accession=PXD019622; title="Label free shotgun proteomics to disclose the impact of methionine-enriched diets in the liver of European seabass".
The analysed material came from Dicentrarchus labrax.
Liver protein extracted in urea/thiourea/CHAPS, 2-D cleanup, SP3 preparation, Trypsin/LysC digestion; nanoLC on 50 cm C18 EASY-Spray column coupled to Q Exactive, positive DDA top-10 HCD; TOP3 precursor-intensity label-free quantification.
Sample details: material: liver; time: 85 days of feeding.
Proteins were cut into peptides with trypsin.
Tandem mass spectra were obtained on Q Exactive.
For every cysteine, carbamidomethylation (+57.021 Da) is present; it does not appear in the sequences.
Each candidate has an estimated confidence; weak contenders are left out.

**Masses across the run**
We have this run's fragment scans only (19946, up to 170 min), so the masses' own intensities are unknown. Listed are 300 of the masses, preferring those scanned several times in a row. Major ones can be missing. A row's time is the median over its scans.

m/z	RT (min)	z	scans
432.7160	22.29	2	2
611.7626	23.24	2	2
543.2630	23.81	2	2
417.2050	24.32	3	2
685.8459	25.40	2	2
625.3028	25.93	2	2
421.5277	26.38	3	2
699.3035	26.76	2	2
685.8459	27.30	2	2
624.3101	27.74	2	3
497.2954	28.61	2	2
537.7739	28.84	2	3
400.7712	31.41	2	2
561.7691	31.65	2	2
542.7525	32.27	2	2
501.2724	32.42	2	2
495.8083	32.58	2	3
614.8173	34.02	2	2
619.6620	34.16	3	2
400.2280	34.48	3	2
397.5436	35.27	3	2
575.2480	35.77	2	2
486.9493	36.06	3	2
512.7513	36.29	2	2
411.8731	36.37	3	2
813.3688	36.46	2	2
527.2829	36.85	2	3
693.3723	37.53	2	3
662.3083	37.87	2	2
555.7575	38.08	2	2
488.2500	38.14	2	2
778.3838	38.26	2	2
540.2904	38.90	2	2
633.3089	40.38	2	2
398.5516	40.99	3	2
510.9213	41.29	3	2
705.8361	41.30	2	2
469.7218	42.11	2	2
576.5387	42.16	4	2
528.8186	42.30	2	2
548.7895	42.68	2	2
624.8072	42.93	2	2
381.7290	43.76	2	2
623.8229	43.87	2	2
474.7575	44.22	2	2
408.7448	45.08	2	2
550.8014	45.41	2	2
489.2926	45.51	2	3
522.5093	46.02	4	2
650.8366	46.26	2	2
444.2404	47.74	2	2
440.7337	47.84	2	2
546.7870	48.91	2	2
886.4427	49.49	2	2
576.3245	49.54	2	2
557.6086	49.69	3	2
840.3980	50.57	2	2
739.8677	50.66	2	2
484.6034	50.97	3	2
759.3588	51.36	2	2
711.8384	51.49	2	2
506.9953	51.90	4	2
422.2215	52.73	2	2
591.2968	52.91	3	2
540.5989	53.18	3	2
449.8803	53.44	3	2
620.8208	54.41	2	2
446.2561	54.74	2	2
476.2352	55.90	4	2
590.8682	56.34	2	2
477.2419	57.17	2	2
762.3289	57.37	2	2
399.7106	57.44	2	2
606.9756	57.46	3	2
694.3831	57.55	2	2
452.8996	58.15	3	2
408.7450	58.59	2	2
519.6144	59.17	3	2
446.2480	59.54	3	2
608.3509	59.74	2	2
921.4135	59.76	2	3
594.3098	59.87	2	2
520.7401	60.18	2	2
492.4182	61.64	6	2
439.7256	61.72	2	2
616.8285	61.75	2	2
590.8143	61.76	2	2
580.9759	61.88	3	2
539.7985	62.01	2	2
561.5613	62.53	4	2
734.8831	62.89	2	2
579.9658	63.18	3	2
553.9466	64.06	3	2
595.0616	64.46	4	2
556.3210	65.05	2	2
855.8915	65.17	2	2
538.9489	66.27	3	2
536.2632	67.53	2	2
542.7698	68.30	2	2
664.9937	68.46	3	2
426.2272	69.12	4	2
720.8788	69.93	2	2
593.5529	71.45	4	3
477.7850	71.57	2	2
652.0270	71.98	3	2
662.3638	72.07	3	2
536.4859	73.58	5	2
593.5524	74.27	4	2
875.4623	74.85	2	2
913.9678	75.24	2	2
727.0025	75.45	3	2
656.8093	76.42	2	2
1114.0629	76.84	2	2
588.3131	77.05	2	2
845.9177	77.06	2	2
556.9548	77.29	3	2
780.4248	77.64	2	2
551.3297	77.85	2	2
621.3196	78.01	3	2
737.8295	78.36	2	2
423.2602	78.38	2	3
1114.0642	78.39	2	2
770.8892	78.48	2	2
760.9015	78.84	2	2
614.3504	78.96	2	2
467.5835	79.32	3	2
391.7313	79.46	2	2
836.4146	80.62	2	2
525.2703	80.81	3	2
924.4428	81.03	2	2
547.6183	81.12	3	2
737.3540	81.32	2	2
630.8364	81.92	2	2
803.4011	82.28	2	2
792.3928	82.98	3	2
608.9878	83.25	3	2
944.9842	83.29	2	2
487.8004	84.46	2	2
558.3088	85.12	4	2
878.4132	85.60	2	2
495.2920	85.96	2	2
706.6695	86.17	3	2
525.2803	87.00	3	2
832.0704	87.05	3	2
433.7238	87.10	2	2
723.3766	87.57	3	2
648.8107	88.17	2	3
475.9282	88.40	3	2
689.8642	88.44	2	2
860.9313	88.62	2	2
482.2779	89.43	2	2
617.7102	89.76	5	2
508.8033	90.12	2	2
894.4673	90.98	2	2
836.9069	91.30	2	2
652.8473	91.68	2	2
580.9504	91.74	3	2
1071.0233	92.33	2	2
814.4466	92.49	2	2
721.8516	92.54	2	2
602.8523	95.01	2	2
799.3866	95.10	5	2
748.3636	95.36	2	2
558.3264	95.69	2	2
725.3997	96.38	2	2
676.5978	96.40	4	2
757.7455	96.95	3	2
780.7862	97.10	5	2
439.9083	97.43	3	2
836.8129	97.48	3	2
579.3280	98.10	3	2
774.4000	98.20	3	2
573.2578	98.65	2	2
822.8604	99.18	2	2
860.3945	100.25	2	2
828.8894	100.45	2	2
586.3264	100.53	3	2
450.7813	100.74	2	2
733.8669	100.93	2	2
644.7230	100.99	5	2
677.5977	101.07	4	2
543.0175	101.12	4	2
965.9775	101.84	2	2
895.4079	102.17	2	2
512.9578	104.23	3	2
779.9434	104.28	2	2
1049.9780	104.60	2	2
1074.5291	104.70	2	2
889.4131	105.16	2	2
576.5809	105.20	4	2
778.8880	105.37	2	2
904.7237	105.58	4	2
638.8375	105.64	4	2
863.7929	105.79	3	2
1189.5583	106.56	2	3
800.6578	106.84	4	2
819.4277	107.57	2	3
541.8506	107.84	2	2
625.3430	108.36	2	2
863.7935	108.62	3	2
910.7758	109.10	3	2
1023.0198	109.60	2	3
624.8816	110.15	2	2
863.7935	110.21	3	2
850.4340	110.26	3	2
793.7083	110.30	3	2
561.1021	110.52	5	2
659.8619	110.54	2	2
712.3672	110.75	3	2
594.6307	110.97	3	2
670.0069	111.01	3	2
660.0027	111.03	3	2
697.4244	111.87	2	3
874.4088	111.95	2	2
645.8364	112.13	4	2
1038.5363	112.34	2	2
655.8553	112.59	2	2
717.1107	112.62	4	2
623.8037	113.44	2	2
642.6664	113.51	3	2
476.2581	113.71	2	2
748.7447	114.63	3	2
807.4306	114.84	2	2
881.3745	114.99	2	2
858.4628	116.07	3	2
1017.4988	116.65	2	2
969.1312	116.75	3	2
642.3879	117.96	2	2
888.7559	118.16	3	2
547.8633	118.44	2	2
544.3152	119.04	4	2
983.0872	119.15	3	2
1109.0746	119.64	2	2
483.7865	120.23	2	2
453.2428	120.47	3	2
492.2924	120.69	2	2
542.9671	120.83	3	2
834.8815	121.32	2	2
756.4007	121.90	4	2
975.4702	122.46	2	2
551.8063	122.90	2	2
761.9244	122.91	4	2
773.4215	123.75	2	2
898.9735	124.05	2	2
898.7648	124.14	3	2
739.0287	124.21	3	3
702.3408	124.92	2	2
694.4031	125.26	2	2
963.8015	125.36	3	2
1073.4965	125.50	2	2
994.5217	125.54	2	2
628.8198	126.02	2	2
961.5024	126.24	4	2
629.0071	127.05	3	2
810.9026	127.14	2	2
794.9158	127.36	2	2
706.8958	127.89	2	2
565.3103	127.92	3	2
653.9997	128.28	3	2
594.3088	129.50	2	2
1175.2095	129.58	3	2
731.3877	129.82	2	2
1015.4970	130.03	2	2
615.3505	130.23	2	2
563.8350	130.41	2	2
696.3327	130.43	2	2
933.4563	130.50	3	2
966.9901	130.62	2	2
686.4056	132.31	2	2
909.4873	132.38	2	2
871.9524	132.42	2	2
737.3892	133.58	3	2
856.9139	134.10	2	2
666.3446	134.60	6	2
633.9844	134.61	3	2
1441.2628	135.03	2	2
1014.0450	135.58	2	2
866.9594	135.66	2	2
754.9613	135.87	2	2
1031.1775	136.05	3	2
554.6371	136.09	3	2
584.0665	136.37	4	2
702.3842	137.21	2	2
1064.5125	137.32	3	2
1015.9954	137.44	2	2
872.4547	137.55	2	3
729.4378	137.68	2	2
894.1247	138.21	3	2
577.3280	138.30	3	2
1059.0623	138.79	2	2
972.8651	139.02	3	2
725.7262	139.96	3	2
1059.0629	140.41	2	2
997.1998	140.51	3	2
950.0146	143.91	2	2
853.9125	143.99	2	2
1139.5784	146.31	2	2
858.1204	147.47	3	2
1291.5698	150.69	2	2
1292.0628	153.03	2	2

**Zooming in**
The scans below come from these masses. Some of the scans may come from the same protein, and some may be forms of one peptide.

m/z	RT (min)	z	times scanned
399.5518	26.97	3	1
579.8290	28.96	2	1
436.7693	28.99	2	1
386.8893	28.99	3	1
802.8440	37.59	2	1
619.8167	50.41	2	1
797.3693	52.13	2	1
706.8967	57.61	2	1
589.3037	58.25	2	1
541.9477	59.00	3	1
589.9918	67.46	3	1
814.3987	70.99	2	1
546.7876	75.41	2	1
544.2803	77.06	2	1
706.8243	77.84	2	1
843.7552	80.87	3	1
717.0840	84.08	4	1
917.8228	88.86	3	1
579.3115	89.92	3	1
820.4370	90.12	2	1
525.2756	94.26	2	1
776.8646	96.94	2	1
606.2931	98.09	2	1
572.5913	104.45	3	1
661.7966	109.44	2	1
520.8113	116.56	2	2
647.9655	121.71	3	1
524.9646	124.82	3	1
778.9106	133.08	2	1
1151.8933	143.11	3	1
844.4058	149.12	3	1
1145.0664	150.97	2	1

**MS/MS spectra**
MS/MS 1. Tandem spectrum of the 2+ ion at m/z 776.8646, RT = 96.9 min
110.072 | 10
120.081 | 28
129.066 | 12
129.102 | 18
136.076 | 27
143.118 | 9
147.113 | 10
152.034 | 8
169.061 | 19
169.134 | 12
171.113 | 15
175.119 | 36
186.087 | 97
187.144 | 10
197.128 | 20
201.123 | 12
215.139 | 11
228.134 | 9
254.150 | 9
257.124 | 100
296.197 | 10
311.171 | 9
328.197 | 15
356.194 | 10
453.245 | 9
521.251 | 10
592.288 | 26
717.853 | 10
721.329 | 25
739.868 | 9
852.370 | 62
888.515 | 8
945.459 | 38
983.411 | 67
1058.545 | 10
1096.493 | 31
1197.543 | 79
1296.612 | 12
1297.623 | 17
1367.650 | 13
Proposed sequence: GQAVTLMMEATNMR
Est. probability: 0.99
Assigned peaks:
  143.12 AV-CO internal
  169.06 b2-NH3
  171.11 AV internal
  175.12 y1
  186.09 b2
  187.14 TL-CO internal
  197.13 TL-H2O internal
  201.12 VT internal
  215.14 TL internal
  257.12 b3
  328.20 a4
  356.19 b4
  521.25 y4
  592.29 y5
  721.33 y6
  852.37 y7
  983.41 y8
  1096.49 y9
  1197.54 y10
  1296.61 y11
  1297.62 y11 13C
  1367.65 y12

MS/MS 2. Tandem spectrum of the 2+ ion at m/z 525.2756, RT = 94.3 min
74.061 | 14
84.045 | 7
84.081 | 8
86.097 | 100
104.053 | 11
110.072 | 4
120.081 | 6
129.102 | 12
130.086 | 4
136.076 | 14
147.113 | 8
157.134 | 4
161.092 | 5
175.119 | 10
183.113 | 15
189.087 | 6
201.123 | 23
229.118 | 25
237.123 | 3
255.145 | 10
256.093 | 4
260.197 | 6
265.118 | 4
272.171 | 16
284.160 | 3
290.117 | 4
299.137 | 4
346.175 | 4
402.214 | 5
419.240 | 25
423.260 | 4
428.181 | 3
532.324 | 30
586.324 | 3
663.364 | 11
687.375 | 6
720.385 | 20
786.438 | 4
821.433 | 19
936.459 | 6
Proposed sequence: LDTGMLFPR
Est. probability: 0.99
Assigned peaks:
  74.06 imm T
  86.10 imm L/I
  104.05 imm M
  120.08 imm F
  175.12 y1
  201.12 a2
  229.12 b2
  255.15 y2-NH3
  272.17 y2
  290.12 TGM internal
  402.21 y3-NH3
  419.24 y3
  532.32 y4
  663.36 y5
  720.39 y6
  821.43 y7
  936.46 y8

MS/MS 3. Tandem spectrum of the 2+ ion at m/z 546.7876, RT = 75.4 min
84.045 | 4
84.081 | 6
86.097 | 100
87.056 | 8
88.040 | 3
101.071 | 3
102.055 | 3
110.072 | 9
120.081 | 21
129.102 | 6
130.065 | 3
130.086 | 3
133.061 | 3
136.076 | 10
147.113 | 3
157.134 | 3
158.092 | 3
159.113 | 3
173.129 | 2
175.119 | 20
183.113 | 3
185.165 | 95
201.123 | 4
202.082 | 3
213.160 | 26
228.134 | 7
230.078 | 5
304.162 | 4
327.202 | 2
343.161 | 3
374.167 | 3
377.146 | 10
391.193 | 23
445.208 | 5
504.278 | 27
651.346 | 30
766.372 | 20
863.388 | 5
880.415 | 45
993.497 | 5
Proposed sequence: VLNDFLSER
Est. probability: 0.99
Assigned peaks:
  84.05 imm E-H2O
  86.10 imm L/I
  87.06 imm N
  88.04 imm D
  102.06 imm E
  120.08 imm F
  158.09 y1-NH3
  173.13 LS-CO internal
  175.12 y1
  183.11 LS-H2O internal
  185.17 a2
  201.12 LS internal
  202.08 ND-CO internal
  213.16 b2
  228.13 LN internal
  230.08 ND internal
  304.16 y2
  327.20 b3
  343.16 LND internal
  374.17 y3-NH3
  377.15 NDF internal
  391.19 y3
  504.28 y4
  651.35 y5
  766.37 y6
  863.39 y7-NH3
  880.42 y7
  993.50 y8

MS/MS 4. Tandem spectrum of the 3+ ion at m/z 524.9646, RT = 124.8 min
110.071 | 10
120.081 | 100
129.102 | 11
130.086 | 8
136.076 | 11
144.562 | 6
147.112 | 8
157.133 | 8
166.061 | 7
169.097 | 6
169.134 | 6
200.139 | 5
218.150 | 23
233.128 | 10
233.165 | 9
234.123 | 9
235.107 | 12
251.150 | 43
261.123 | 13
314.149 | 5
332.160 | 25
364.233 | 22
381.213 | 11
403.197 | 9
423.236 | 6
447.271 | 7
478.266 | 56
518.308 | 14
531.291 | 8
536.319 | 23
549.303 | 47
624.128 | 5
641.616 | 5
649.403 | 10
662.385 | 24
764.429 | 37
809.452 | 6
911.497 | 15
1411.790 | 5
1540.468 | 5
Proposed sequence: LHITALDFLAPYAK
Est. probability: 0.99
Assigned peaks:
  110.07 imm H
  120.08 imm F
  129.10 y1-H2O
  130.09 y1-NH3
  136.08 imm Y
  147.11 y1
  169.10 AP internal
  200.14 y2-H2O
  218.15 y2
  233.13 PY-CO internal
  235.11 YA internal
  251.15 b2
  261.12 PY internal
  332.16 APY internal
  364.23 b3
  381.21 y3
  403.20 APYA internal
  423.24 HITA internal
  447.27 b4-H2O
  478.27 y4
  518.31 b5-H2O
  536.32 b5
  549.30 y5
  649.40 b6
  662.39 y6
  764.43 b7
  809.45 y7
  911.50 b8

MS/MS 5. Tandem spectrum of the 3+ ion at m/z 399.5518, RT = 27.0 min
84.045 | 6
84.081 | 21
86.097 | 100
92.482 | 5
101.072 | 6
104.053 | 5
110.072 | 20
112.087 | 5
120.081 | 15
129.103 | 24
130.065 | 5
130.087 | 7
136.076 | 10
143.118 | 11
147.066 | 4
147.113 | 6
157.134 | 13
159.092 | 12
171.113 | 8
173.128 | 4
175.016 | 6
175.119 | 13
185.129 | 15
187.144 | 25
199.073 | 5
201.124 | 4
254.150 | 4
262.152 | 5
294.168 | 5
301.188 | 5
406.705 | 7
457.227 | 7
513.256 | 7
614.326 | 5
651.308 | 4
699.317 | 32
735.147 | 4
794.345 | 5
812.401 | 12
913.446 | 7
Proposed sequence: IAVTLGENHSR
Est. probability: 0.99
Assigned peaks:
  84.05 imm E-H2O
  86.10 imm L/I
  110.07 imm H
  112.09 imm R-NH3
  143.12 AV-CO internal
  157.13 a2
  171.11 AV internal
  173.13 VT-CO internal
  175.12 y1
  185.13 b2
  201.12 VT internal
  262.15 y2
  406.71 y7(2+)
  457.23 y8(2+)
  513.26 y4
  699.32 y6
  812.40 y7
  913.45 y8

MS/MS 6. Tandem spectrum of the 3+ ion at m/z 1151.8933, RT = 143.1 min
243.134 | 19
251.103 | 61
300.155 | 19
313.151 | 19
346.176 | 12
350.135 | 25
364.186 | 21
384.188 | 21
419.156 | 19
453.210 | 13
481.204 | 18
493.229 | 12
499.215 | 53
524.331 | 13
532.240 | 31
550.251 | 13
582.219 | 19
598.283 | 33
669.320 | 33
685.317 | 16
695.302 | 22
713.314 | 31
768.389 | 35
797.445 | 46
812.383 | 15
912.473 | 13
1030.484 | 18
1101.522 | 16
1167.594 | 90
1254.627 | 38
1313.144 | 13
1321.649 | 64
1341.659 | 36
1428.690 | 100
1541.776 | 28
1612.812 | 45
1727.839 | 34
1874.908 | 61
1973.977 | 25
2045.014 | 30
Proposed sequence: SYIEGYVPSQADVAVFDAISSSPSADLCHVLR
Est. probability: 0.99
Assigned peaks:
  243.13 IE internal
  251.10 b2
  300.16 IEG internal
  313.15 PSQ internal
  346.18 b3-H2O
  350.14 EGY internal
  364.19 b3
  384.19 PSQA internal
  493.23 b4
  499.22 PSQAD internal
  524.33 y4
  532.24 b5-H2O
  550.25 b5
  598.28 PSQADV internal
  685.32 a6
  695.30 b6-H2O
  713.31 b6
  797.45 y6
  812.38 b7
  912.47 y7
  1167.59 y10
  1254.63 y11
  1313.14 y25-NH3(2+)
  1321.65 y25(2+)
  1341.66 y12
  1428.69 y13
  1541.78 y14
  1612.81 y15
  1727.84 y16
  1874.91 y17
  1973.98 y18
  2045.01 y19

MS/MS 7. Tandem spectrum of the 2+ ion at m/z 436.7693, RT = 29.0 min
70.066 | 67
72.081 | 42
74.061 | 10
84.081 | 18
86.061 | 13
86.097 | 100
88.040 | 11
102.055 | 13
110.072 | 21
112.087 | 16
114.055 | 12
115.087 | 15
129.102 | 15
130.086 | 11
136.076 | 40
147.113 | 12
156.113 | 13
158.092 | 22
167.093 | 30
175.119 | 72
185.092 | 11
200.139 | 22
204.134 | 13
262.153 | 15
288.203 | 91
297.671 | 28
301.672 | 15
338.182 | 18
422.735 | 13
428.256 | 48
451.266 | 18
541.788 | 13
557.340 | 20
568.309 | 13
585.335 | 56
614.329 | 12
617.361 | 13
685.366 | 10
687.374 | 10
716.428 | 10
Proposed sequence: RVSLELR
Est. probability: 0.95
Assigned peaks:
  72.08 imm V
  86.10 imm L/I
  102.06 imm E
  112.09 imm R-NH3
  158.09 y1-NH3
  175.12 y1
  288.20 y2
  428.26 p-NH3(2+)
  557.34 a5
  568.31 b5-NH3
  585.34 b5
  617.36 y5
  716.43 y6

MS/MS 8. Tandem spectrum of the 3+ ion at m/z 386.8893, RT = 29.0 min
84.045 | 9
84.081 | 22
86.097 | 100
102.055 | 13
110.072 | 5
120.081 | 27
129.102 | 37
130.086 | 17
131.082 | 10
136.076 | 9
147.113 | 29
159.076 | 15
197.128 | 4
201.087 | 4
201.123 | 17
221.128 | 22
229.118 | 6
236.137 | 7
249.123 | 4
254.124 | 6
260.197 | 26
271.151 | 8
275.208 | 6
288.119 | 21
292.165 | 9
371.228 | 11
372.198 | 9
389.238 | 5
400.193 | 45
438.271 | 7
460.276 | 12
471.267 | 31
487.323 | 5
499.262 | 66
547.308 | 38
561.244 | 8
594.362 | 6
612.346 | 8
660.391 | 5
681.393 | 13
Proposed sequence: NREVLSAELK
Est. probability: 0.99
Assigned peaks:
  84.05 imm E-H2O
  84.08 imm K-NH3
  86.10 imm L/I
  102.06 imm E
  129.10 y1-H2O
  130.09 y1-NH3
  131.08 SA-CO internal
  147.11 y1
  159.08 SA internal
  201.09 AE internal
  201.12 LS internal
  229.12 EV internal
  254.12 b2-NH3
  260.20 y2
  271.15 b2
  288.12 SAE internal
  371.23 y3-H2O
  372.20 a3
  389.24 y3
  400.19 b3
  460.28 y4
  471.27 a4
  499.26 b4
  547.31 y5
  612.35 b5
  660.39 y6

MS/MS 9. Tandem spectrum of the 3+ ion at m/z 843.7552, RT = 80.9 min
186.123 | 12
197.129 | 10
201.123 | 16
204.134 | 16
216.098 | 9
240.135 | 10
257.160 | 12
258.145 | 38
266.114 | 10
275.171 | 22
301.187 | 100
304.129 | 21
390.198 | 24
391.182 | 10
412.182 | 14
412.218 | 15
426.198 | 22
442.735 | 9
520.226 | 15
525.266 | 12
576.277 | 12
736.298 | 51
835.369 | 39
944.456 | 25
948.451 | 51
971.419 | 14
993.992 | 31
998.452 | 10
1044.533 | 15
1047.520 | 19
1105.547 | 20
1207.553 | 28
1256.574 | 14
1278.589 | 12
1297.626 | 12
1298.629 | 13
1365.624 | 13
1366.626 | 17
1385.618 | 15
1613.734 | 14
Proposed sequence: LDNTVVGQTSWRPVSNQAWDQK
Est. probability: 0.60
Assigned peaks:
  201.12 a2
  257.16 y2-H2O
  258.15 y2-NH3
  275.17 y2
  390.20 y3
  426.20 b4-H2O
  525.27 b5-H2O
  576.28 y4
  944.46 y16(2+)
  993.99 y17(2+)

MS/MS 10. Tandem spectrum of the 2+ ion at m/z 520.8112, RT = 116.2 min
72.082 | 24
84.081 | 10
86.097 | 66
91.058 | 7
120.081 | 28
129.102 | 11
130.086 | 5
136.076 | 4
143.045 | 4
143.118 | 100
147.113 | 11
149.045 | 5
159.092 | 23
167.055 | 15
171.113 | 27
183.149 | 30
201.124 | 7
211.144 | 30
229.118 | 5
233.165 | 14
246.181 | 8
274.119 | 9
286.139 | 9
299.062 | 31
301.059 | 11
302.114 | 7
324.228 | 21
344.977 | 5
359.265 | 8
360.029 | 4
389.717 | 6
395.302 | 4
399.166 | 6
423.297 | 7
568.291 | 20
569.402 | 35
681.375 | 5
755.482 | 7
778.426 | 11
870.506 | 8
Proposed sequence: GLDWPLIVK
Est. probability: 0.99
Assigned peaks:
  72.08 imm V
  84.08 imm K-NH3
  86.10 imm L/I
  129.10 y1-H2O
  130.09 y1-NH3
  143.12 a2
  147.11 y1
  159.09 imm W
  171.11 b2
  183.15 PL-CO internal
  201.12 LD-CO internal
  211.14 PL internal
  229.12 LD internal
  246.18 y2
  274.12 DW-CO internal
  286.14 b3
  302.11 DW internal
  324.23 PLI internal
  359.27 y3
  399.17 DWP internal
  423.30 PLIV internal
  569.40 y5
  755.48 y6
  870.51 y7

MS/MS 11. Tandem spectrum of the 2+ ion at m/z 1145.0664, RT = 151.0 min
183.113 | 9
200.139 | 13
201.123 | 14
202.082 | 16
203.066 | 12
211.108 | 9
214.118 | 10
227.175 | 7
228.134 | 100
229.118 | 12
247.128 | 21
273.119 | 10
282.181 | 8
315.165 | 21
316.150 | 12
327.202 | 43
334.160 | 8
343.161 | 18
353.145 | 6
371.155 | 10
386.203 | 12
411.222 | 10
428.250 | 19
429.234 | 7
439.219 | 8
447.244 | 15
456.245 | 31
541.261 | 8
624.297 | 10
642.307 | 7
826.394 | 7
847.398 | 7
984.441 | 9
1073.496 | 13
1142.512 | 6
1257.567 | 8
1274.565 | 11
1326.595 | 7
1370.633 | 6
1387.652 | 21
Proposed sequence: INVEPDGTGLTCSLASNILSDL
Est. probability: 0.90
Assigned peaks:
  183.11 SL-H2O internal
  200.14 a2
  201.12 SL internal
  202.08 SN internal
  203.07 SD internal
  211.11 b2-NH3
  214.12 NV internal
  227.18 IL internal
  228.13 b2
  229.12 y2-H2O
  247.13 y2
  273.12 ASN internal
  315.17 SNI internal
  316.15 y3-H2O
  327.20 b3
  334.16 y3
  343.16 NVE internal
  371.16 PDGT internal
  386.20 LASN internal
  428.25 a4
  429.23 y4-H2O
  439.22 b4-NH3
  447.24 y4
  456.25 b4
  541.26 PDGTGL internal
  826.39 b8
  1257.57 b12
  1326.60 b13-H2O

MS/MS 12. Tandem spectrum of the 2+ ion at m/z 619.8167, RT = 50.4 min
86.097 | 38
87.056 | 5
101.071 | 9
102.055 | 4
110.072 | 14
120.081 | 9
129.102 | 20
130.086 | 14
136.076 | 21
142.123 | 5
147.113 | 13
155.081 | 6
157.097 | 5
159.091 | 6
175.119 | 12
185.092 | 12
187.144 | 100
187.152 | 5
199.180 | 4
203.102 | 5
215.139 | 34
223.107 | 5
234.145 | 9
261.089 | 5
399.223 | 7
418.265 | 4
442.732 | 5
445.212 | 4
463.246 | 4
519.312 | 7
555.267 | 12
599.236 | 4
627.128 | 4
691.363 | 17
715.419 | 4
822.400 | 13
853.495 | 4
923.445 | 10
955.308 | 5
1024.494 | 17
Proposed sequence: TITTMGDTLASK
Est. probability: 0.99
Assigned peaks:
  86.10 imm L/I
  129.10 y1-H2O
  130.09 y1-NH3
  147.11 y1
  185.09 TT-H2O internal
  187.14 a2
  203.10 TT internal
  215.14 b2
  234.15 y2
  399.22 b4-H2O
  418.27 y4
  519.31 y5
  691.36 y7
  822.40 y8
  923.45 y9
  1024.49 y10

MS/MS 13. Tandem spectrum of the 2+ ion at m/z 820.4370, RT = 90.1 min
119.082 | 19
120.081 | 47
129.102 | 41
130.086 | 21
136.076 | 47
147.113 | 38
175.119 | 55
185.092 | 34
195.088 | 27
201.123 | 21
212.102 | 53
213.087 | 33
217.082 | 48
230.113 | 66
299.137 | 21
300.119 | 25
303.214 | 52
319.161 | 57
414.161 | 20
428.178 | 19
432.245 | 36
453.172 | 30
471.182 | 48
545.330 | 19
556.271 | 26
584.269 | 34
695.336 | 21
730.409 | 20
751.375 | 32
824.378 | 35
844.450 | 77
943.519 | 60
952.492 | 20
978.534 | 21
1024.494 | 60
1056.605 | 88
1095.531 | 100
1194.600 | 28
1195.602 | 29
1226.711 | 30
Proposed sequence: DPNSGILVNGQIIGDK
Est. probability: 0.99
Assigned peaks:
  129.10 y1-H2O
  130.09 y1-NH3
  147.11 y1
  185.09 a2
  212.10 PN internal
  213.09 b2
  299.14 a3
  319.16 y3
  414.16 b4
  432.25 y4
  453.17 b5-H2O
  471.18 b5
  545.33 y5
  556.27 a6
  584.27 b6
  730.41 y7
  844.45 y8
  943.52 y9
  1056.61 y10
  1226.71 y12

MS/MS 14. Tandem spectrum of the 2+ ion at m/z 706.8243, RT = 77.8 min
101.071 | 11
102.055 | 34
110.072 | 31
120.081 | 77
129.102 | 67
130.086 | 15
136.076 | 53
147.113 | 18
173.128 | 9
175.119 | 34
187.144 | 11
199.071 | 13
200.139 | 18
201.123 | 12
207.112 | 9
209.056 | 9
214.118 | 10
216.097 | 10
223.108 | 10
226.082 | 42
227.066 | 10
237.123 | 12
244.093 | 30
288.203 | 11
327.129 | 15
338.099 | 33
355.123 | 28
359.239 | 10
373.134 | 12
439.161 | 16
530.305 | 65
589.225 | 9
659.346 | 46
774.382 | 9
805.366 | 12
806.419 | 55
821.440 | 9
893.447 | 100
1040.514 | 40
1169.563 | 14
Proposed sequence: ENEFSFEGNAIR
Est. probability: 0.99
Assigned peaks:
  102.06 a1
  120.08 imm F
  175.12 y1
  216.10 a2
  226.08 b2-H2O
  227.07 b2-NH3
  244.09 b2
  288.20 y2
  355.12 b3-H2O
  359.24 y3
  373.13 b3
  530.31 y5
  589.23 b5-H2O
  659.35 y6
  806.42 y7
  893.45 y8
  1040.51 y9
  1169.56 y10

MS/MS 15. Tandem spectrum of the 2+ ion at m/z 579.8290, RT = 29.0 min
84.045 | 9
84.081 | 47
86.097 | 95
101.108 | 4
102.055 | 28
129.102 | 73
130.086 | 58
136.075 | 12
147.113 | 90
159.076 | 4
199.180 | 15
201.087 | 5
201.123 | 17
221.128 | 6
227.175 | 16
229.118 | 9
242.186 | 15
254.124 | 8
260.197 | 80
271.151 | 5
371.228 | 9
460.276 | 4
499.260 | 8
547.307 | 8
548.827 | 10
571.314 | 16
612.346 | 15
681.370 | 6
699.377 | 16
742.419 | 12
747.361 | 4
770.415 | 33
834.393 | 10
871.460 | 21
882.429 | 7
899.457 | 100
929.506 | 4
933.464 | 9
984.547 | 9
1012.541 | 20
Same neutral mass as scan 8, in a different charge state and at about the same time. Shared peaks include scan 8's b2, b4, b5, y1, y2, y4 and y5.
Proposed sequence: NREVLSAELK
Est. probability: 0.99
Assigned peaks:
  84.05 imm E-H2O
  84.08 imm K-NH3
  86.10 imm L/I
  101.11 imm K
  102.06 imm E
  129.10 y1-H2O
  130.09 y1-NH3
  147.11 y1
  159.08 SA internal
  201.09 AE internal
  201.12 LS internal
  229.12 EV internal
  242.19 y2-H2O
  254.12 b2-NH3
  260.20 y2
  271.15 b2
  371.23 y3-H2O
  460.28 y4
  499.26 b4
  547.31 y5
  571.31 p-NH3(2+)
  612.35 b5
  681.37 b6-H2O
  699.38 b6
  742.42 a7
  770.42 b7
  871.46 a8
  882.43 b8-NH3
  899.46 b8
  984.55 a9
  1012.54 b9

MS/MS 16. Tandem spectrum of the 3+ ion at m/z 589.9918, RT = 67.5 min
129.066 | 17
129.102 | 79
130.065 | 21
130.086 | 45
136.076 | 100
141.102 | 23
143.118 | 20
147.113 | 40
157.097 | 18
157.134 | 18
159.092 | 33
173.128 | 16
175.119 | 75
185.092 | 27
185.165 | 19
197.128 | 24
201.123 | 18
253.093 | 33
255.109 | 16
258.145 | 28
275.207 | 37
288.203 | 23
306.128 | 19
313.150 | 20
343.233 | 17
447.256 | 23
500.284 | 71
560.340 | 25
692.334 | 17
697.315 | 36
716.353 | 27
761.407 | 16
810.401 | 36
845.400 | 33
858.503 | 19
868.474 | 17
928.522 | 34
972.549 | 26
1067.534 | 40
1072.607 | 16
Against scan 13, the neutral mass is about 128.09 Da heavier. The peaks in common include scan 13's y1. Shifted by that mass: scan 13's y3 to 447.26 (y4 here), y4 to 560.34 (y5 here), y7 to 858.50 (y8 here), y8 to 972.55 (y9 here).
Proposed sequence: DPNSGILVNGQIIGDKK
Est. probability: 0.90
Assigned peaks:
  129.10 y1-H2O
  130.09 y1-NH3
  147.11 y1
  185.09 a2
  275.21 y2
  447.26 y4
  560.34 y5
  858.50 y8
  972.55 y9

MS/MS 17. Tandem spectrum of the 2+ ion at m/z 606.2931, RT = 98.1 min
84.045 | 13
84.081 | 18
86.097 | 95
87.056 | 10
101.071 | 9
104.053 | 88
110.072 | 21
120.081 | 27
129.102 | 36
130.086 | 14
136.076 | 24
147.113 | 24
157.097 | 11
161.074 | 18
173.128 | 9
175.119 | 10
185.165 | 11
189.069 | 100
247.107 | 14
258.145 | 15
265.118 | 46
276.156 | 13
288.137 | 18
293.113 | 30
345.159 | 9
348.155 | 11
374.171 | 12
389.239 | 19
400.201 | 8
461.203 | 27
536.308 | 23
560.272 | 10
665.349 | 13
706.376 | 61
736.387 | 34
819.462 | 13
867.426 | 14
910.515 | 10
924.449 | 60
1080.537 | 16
Proposed sequence: MGVGMAEFLEK
Est. probability: 0.99
Assigned peaks:
  84.05 imm E-H2O
  84.08 imm K-NH3
  86.10 imm L/I
  104.05 imm M
  120.08 imm F
  129.10 y1-H2O
  130.09 y1-NH3
  147.11 y1
  157.10 GV internal
  161.07 a2
  189.07 b2
  258.15 y2-H2O
  276.16 y2
  288.14 b3
  345.16 b4
  348.16 AEF internal
  389.24 y3
  536.31 y4
  665.35 y5
  736.39 y6
  867.43 y7
  924.45 y8
  1080.54 y10

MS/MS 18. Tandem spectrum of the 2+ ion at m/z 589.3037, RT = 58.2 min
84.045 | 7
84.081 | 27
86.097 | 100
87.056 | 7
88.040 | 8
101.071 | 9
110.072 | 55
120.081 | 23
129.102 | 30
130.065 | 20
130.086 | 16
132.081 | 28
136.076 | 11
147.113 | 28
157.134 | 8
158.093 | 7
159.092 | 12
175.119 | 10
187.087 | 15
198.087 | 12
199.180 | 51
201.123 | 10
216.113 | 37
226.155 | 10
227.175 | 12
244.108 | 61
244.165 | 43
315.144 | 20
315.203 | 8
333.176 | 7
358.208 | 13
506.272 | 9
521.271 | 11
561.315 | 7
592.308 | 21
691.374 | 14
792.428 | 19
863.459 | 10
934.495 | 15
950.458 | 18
Proposed sequence: GWAATVAYNPK
Est. probability: 0.99
Assigned peaks:
  84.08 imm K-NH3
  87.06 imm N
  129.10 y1-H2O
  130.09 y1-NH3
  136.08 imm Y
  147.11 y1
  159.09 imm W
  216.11 a2
  226.16 y2-H2O
  244.11 b2
  244.17 y2
  315.14 b3
  358.21 y3
  521.27 y4
  592.31 y5
  691.37 y6
  792.43 y7
  863.46 y8
  934.50 y9

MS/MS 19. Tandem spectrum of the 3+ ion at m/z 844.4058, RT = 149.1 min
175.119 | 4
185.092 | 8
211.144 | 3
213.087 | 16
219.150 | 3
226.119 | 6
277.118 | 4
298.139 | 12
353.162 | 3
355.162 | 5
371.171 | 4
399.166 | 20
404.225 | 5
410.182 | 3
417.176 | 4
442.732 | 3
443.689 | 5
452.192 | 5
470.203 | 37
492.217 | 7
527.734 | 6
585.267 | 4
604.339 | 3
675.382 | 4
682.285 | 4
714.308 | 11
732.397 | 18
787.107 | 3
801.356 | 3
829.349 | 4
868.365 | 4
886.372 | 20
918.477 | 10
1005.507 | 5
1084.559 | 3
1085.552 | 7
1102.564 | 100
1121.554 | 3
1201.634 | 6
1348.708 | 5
Proposed sequence: unknown

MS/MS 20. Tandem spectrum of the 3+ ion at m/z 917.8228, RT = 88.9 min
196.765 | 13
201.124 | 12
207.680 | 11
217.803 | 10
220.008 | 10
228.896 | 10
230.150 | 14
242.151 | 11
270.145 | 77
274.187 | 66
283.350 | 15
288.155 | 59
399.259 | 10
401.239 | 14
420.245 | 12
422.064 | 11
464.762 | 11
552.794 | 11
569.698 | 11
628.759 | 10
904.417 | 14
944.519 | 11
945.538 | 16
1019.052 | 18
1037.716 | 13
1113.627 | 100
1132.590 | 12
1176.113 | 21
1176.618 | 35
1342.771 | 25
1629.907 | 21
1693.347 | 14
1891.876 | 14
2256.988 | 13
Proposed sequence: SSIISTQNQYSTVTKPAALTGTLDVR
Est. probability: 0.90
Assigned peaks:
  201.12 SI internal
  230.15 TK internal
  270.15 b3-H2O
  274.19 y2
  288.16 b3
  401.24 b4
  464.76 y9-NH3(2+)
  945.54 y9
  1113.63 y11
  1132.59 y21(2+)
  1176.11 y22(2+)
  1176.62 y22(2+) 13C
  1342.77 y13
  1629.91 y16

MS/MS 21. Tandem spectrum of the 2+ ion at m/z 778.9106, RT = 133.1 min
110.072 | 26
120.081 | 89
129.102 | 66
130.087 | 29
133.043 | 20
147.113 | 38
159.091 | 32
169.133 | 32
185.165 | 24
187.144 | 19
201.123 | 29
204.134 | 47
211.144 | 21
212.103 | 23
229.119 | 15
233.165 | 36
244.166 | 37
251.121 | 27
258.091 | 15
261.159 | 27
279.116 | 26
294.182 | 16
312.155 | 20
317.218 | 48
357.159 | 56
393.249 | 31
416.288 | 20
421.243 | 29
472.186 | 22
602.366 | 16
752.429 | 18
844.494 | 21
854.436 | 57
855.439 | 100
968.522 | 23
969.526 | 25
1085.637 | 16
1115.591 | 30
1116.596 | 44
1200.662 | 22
Proposed sequence: CPVDLQLEWVLGK
Est. probability: 0.99
Assigned peaks:
  129.10 y1-H2O
  130.09 y1-NH3
  133.04 a1
  147.11 y1
  159.09 imm W
  204.13 y2
  258.09 b2
  312.16 PVD internal
  317.22 y3
  357.16 b3
  416.29 y4
  472.19 b4
  602.37 y5
  844.49 y7
  1085.64 y9
  1200.66 y10

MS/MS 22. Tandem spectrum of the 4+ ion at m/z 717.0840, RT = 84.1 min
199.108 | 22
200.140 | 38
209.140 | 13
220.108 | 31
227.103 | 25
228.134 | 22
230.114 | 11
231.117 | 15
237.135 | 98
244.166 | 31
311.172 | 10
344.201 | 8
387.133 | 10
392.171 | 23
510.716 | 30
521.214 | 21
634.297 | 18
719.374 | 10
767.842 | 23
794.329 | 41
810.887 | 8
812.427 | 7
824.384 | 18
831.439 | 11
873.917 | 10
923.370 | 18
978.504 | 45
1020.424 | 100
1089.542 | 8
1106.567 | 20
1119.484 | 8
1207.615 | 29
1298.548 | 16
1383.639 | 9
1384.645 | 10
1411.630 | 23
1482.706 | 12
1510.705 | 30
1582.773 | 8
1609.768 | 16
Proposed sequence: no confident match

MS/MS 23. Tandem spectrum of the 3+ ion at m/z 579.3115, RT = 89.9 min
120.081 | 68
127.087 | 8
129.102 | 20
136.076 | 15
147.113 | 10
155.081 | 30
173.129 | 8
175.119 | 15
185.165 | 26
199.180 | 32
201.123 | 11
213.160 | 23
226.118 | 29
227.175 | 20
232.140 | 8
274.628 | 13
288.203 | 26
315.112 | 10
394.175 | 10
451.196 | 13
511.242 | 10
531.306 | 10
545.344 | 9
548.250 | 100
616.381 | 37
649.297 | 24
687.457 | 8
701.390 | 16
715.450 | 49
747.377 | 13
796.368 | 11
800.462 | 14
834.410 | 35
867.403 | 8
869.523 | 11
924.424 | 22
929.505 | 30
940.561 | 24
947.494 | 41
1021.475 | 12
Proposed sequence: KGVLFAVPGAFTPGCSK
Est. probability: 0.99
Assigned peaks:
  120.08 imm F
  127.09 PG-CO internal
  129.10 y1-H2O
  147.11 y1
  155.08 PG internal
  185.17 VL-CO internal
  213.16 VL internal
  226.12 PGA internal
  274.63 y5(2+)
  315.11 PGC internal
  394.18 y3
  451.20 y4
  511.24 y10(2+)
  545.34 b5
  548.25 y5
  616.38 b6
  649.30 y6
  687.46 a7
  715.45 b7
  796.37 y7
  867.40 y8
  869.52 b9
  924.42 y9
  940.56 b10
  1021.48 y10

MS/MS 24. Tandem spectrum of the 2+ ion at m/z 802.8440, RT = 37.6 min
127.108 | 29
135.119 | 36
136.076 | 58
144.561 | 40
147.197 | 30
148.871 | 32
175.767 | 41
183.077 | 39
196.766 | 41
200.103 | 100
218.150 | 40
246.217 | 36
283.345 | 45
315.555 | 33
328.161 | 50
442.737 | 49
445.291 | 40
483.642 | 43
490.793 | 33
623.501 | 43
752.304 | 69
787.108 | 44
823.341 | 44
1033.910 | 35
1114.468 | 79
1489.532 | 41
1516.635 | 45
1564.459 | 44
Proposed sequence: AQQYYQACMNEAK
Est. probability: 0.99
Assigned peaks:
  136.08 imm Y
  183.08 b2-NH3
  200.10 b2
  218.15 y2
  328.16 b3
  752.30 y6
  823.34 y7
  1114.47 y9

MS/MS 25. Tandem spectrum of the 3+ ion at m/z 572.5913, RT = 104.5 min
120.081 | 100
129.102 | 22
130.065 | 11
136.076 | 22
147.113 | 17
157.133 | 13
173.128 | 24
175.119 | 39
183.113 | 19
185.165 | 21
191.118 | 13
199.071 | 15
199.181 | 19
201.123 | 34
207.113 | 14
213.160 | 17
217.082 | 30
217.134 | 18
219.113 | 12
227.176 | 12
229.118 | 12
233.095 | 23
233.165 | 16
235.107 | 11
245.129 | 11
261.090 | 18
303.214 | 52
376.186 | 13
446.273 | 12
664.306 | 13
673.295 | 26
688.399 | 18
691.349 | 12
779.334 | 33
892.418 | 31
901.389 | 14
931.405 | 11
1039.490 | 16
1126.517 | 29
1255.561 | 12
Proposed sequence: LSEMESFLDDMDKR
Est. probability: 0.99
Assigned peaks:
  120.08 imm F
  173.13 a2
  175.12 y1
  183.11 b2-H2O
  199.07 SE-H2O internal
  201.12 b2
  207.11 SF-CO internal
  217.08 SE internal
  229.12 LD internal
  233.10 EM-CO internal
  235.11 SF internal
  261.09 EM internal
  303.21 y2
  376.19 FLD internal
  664.31 y5
  779.33 y6
  892.42 y7
  1039.49 y8
  1126.52 y9
  1255.56 y10

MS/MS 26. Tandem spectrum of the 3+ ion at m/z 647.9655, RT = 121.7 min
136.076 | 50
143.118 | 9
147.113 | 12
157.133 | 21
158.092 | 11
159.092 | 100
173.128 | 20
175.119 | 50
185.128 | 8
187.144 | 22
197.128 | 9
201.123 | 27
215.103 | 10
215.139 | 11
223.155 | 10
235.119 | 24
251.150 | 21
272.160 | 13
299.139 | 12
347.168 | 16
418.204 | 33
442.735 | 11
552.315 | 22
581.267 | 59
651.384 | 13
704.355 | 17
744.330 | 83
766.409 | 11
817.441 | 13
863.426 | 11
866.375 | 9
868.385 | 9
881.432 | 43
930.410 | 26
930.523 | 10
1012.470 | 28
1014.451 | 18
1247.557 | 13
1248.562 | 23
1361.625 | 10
Proposed sequence: HLSTLVDDMWYYAGDR
Est. probability: 0.99
Assigned peaks:
  136.08 imm Y
  158.09 y1-NH3
  159.09 imm W
  173.13 LS-CO internal
  175.12 y1
  187.14 TL-CO internal
  197.13 TL-H2O internal
  201.12 LS internal
  215.10 VD internal
  215.14 TL internal
  223.16 a2
  251.15 b2
  347.17 y3
  418.20 y4
  552.32 b5
  581.27 y5
  651.38 b6
  744.33 y6
  766.41 b7
  863.43 b8-H2O
  881.43 b8
  930.41 y7
  1012.47 b9
  1361.63 b11

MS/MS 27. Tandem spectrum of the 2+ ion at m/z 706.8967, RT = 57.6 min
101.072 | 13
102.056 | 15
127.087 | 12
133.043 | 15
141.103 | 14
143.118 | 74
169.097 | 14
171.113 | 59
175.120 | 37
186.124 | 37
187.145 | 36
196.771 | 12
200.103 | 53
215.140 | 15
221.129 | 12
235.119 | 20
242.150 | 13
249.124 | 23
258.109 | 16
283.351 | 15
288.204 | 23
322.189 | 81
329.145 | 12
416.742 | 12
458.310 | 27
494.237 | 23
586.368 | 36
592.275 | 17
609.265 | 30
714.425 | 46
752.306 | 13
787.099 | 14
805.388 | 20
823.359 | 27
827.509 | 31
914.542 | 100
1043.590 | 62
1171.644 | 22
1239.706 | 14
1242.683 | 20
Proposed sequence: AVAQESLQQAVIR
Est. probability: 0.99
Assigned peaks:
  101.07 imm Q
  102.06 imm E
  143.12 a2
  171.11 b2
  175.12 y1
  200.10 AQ internal
  242.15 b3
  258.11 QE internal
  288.20 y2
  329.15 AQE internal
  458.31 y4
  586.37 y5
  714.43 y6
  827.51 y7
  914.54 y8
  1043.59 y9
  1171.64 y10
  1242.68 y11

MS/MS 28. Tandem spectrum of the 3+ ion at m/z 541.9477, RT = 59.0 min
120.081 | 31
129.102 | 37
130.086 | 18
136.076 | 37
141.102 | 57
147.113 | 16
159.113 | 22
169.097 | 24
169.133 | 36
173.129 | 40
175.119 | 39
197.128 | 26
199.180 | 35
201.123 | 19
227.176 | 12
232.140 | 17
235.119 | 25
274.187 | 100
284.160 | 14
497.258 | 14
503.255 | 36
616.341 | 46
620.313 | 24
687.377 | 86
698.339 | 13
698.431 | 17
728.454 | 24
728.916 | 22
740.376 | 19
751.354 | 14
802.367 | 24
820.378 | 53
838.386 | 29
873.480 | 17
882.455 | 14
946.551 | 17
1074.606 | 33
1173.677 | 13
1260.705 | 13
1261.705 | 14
Proposed sequence: HPLTGGGMSVALNDVR
Est. probability: 0.99
Assigned peaks:
  175.12 y1
  235.12 b2
  274.19 y2
  503.26 y4
  616.34 y5
  620.31 b7
  687.38 y6
  751.35 b8
  820.38 b9-H2O
  838.39 b9
  873.48 y8

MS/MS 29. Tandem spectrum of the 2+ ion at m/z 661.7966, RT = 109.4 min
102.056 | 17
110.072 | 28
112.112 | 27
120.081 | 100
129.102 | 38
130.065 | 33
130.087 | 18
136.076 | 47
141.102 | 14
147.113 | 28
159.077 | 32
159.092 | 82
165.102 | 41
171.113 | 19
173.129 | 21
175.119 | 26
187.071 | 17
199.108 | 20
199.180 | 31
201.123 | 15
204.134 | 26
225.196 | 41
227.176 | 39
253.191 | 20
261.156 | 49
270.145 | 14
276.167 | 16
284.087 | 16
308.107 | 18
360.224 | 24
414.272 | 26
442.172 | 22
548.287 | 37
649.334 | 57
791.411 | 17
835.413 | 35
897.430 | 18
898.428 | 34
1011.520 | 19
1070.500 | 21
Proposed sequence: EGDWWTGMVGGK
Est. probability: 0.99
Assigned peaks:
  102.06 a1
  129.10 y1-H2O
  130.09 y1-NH3
  147.11 y1
  159.08 a2
  159.09 imm W
  187.07 b2
  204.13 y2
  261.16 y3
  284.09 b3-H2O
  360.22 y4
  548.29 y6
  649.33 y7
  835.41 y8

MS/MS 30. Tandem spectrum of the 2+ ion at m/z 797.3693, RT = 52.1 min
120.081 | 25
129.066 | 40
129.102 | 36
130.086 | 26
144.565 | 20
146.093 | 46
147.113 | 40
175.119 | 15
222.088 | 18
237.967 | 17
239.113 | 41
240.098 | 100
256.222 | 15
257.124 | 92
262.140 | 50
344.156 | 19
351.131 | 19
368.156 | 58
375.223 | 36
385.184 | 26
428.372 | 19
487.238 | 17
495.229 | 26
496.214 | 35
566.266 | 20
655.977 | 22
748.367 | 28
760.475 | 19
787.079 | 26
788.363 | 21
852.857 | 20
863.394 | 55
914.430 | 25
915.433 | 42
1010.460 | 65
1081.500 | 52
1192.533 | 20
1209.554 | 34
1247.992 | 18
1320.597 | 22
Proposed sequence: QQQQAFDNCVLDK
Est. probability: 0.99
Assigned peaks:
  120.08 imm F
  129.10 y1-H2O
  130.09 y1-NH3
  147.11 y1
  239.11 b2-H2O
  240.10 b2-NH3
  257.12 b2
  262.14 y2
  368.16 b3-NH3
  375.22 y3
  385.18 b3
  495.23 b4-H2O
  496.21 b4-NH3
  566.27 b5-H2O
  748.37 y6
  788.36 p-H2O(2+)
  863.39 y7
  1010.46 y8
  1081.50 y9
  1192.53 y10-NH3
  1209.55 y10
  1320.60 y11-NH3

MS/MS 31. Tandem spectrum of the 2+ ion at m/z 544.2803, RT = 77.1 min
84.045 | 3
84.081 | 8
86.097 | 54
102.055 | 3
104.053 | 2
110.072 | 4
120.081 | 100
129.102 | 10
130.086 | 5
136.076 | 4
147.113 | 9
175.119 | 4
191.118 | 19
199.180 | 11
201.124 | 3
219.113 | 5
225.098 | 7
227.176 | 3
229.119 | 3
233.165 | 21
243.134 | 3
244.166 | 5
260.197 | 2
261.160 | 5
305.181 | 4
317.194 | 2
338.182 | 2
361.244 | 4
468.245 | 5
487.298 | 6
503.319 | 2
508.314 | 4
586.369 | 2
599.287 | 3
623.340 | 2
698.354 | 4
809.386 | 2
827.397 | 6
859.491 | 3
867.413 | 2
Proposed sequence: FLEVMYGTK
Est. probability: 0.99
Assigned peaks:
  84.05 imm E-H2O
  84.08 imm K-NH3
  86.10 imm L/I
  102.06 imm E
  104.05 imm M
  120.08 imm F
  129.10 y1-H2O
  130.09 y1-NH3
  136.08 imm Y
  147.11 y1
  201.12 EV-CO internal
  229.12 EV internal
  233.17 a2
  243.13 LE internal
  261.16 b2
  305.18 y3
  468.25 y4
  599.29 y5
  698.35 y6
  809.39 y7-H2O
  827.40 y7

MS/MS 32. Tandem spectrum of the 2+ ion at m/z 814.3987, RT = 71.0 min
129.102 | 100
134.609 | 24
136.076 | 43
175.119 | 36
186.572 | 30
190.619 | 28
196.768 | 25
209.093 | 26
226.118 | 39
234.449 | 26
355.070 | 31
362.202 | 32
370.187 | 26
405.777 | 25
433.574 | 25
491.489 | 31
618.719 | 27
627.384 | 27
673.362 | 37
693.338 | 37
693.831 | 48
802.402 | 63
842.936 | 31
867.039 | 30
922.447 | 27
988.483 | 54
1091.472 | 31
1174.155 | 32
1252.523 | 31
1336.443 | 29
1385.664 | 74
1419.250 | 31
Proposed sequence: KNPGGWWEGELQAR
Est. probability: 0.90
Assigned peaks:
  175.12 y1
  226.12 b2-NH3
  673.36 y6
  693.34 y12(2+)
  802.40 y7
  988.48 y8
  1385.66 y12

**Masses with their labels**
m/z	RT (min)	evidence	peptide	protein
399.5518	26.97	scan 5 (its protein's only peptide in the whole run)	IAVTLGENHSR	Importin-13 (A0A8C4HMB5) (rests on one peptide)
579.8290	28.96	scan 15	NREVLSAELK	Glutathione S-transferase rho (A0A8P4G7K0)
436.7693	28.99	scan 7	RVSLELR	Acidic leucine-rich nuclear phosphoprotein 32 family member (A0A8C4E3Q3)
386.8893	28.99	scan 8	NREVLSAELK	Glutathione S-transferase rho (A0A8P4G7K0)
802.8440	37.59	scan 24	AQQYYQACMNEAK	ECE1
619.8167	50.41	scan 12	TITTMGDTLASK	sec16a
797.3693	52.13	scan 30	QQQQAFDNCVLDK	ndufa8
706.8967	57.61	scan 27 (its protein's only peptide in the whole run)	AVAQESLQQAVIR	chchd3a (rests on one peptide)
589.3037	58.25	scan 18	GWAATVAYNPK	pfas
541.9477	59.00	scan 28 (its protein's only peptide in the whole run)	HPLTGGGMSVALNDVR	sqlea (rests on one peptide)
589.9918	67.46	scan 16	DPNSGILVNGQIIGDKK	ITIH3
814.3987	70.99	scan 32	KNPGGWWEGELQAR	itsn1
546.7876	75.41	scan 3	VLNDFLSER	Elongation factor 1-beta (A0A8P4K9Q3)
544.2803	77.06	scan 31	FLEVMYGTK	ECE1
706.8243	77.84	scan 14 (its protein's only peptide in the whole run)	ENEFSFEGNAIR	chd4b (rests on one peptide)
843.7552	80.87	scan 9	LDNTVVGQTSWRPVSNQAWDQK (uncertain)	protein kinase C (A0A8P4JZ85), if the peptide is right
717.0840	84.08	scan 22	unlabelled	-
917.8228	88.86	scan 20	SSIISTQNQYSTVTKPAALTGTLDVR	protein kinase C (A0A8P4JZ85)
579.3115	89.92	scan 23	KGVLFAVPGAFTPGCSK	Peroxiredoxin-5 (A0A8K2A5E9)
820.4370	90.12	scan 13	DPNSGILVNGQIIGDK	ITIH3
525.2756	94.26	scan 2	LDTGMLFPR	Beta-glucuronidase (A0A8C4ESW4)
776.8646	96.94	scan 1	GQAVTLMMEATNMR	fdft1
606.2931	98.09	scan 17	MGVGMAEFLEK	fdft1
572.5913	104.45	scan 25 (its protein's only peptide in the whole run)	LSEMESFLDDMDKR	mphosph10 (rests on one peptide)
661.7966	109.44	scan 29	EGDWWTGMVGGK	itsn1
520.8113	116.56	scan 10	GLDWPLIVK	Beta-glucuronidase (A0A8C4ESW4)
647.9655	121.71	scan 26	HLSTLVDDMWYYAGDR	coq9
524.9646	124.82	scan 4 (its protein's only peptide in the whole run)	LHITALDFLAPYAK	nip7 (rests on one peptide)
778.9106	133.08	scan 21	CPVDLQLEWVLGK	pfas
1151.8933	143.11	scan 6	SYIEGYVPSQADVAVFDAISSSPSADLCHVLR	Elongation factor 1-beta (A0A8P4K9Q3)
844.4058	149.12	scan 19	unlabelled	-
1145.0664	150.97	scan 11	INVEPDGTGLTCSLASNILSDL	Peroxiredoxin-5 (A0A8K2A5E9)

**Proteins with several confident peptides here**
- Scans 1 and 17: 2 peptides of Squalene synthase (fdft1, A0A8C4F7X0). These scans cover residues 150-160 and 319-332 of its 422 residues.
- Scans 2 and 10: 2 peptides of Beta-glucuronidase (LOC127364020, A0A8C4ESW4). These scans cover residues 34-42 and 370-378 of its 656 residues.
- Scans 3 and 6: 2 peptides of Elongation factor 1-beta (A0A8P4K9Q3). These scans cover residues 14-54 of its 227 residues.
- Scans 11 and 23: 2 peptides of Peroxiredoxin-5 (A0A8K2A5E9). These scans cover residues 61-77 and 169-190 of its 190 residues.
- Scans 13 and 16: 2 peptides of Inter-alpha-trypsin inhibitor heavy chain H3 (ITIH3, E6ZFW4). These scans cover residues 625-641 of its 836 residues.
- Scans 18 and 21: 2 peptides of Phosphoribosylformylglycinamidine synthase (pfas, A0A8C4HLA2). These scans cover residues 614-626 and 1119-1129 of its 1318 residues.
- Scans 24 and 31: 2 peptides of Endothelin-converting enzyme 1 (ECE1, E6ZEV2). These scans cover residues 161-173 and 399-407 of its 752 residues.
- Scans 29 and 32: 2 peptides of Intersectin-1 (itsn1, A0A8C4GZX9). These scans cover residues 1103-1114 and 1176-1189 of its 1794 residues.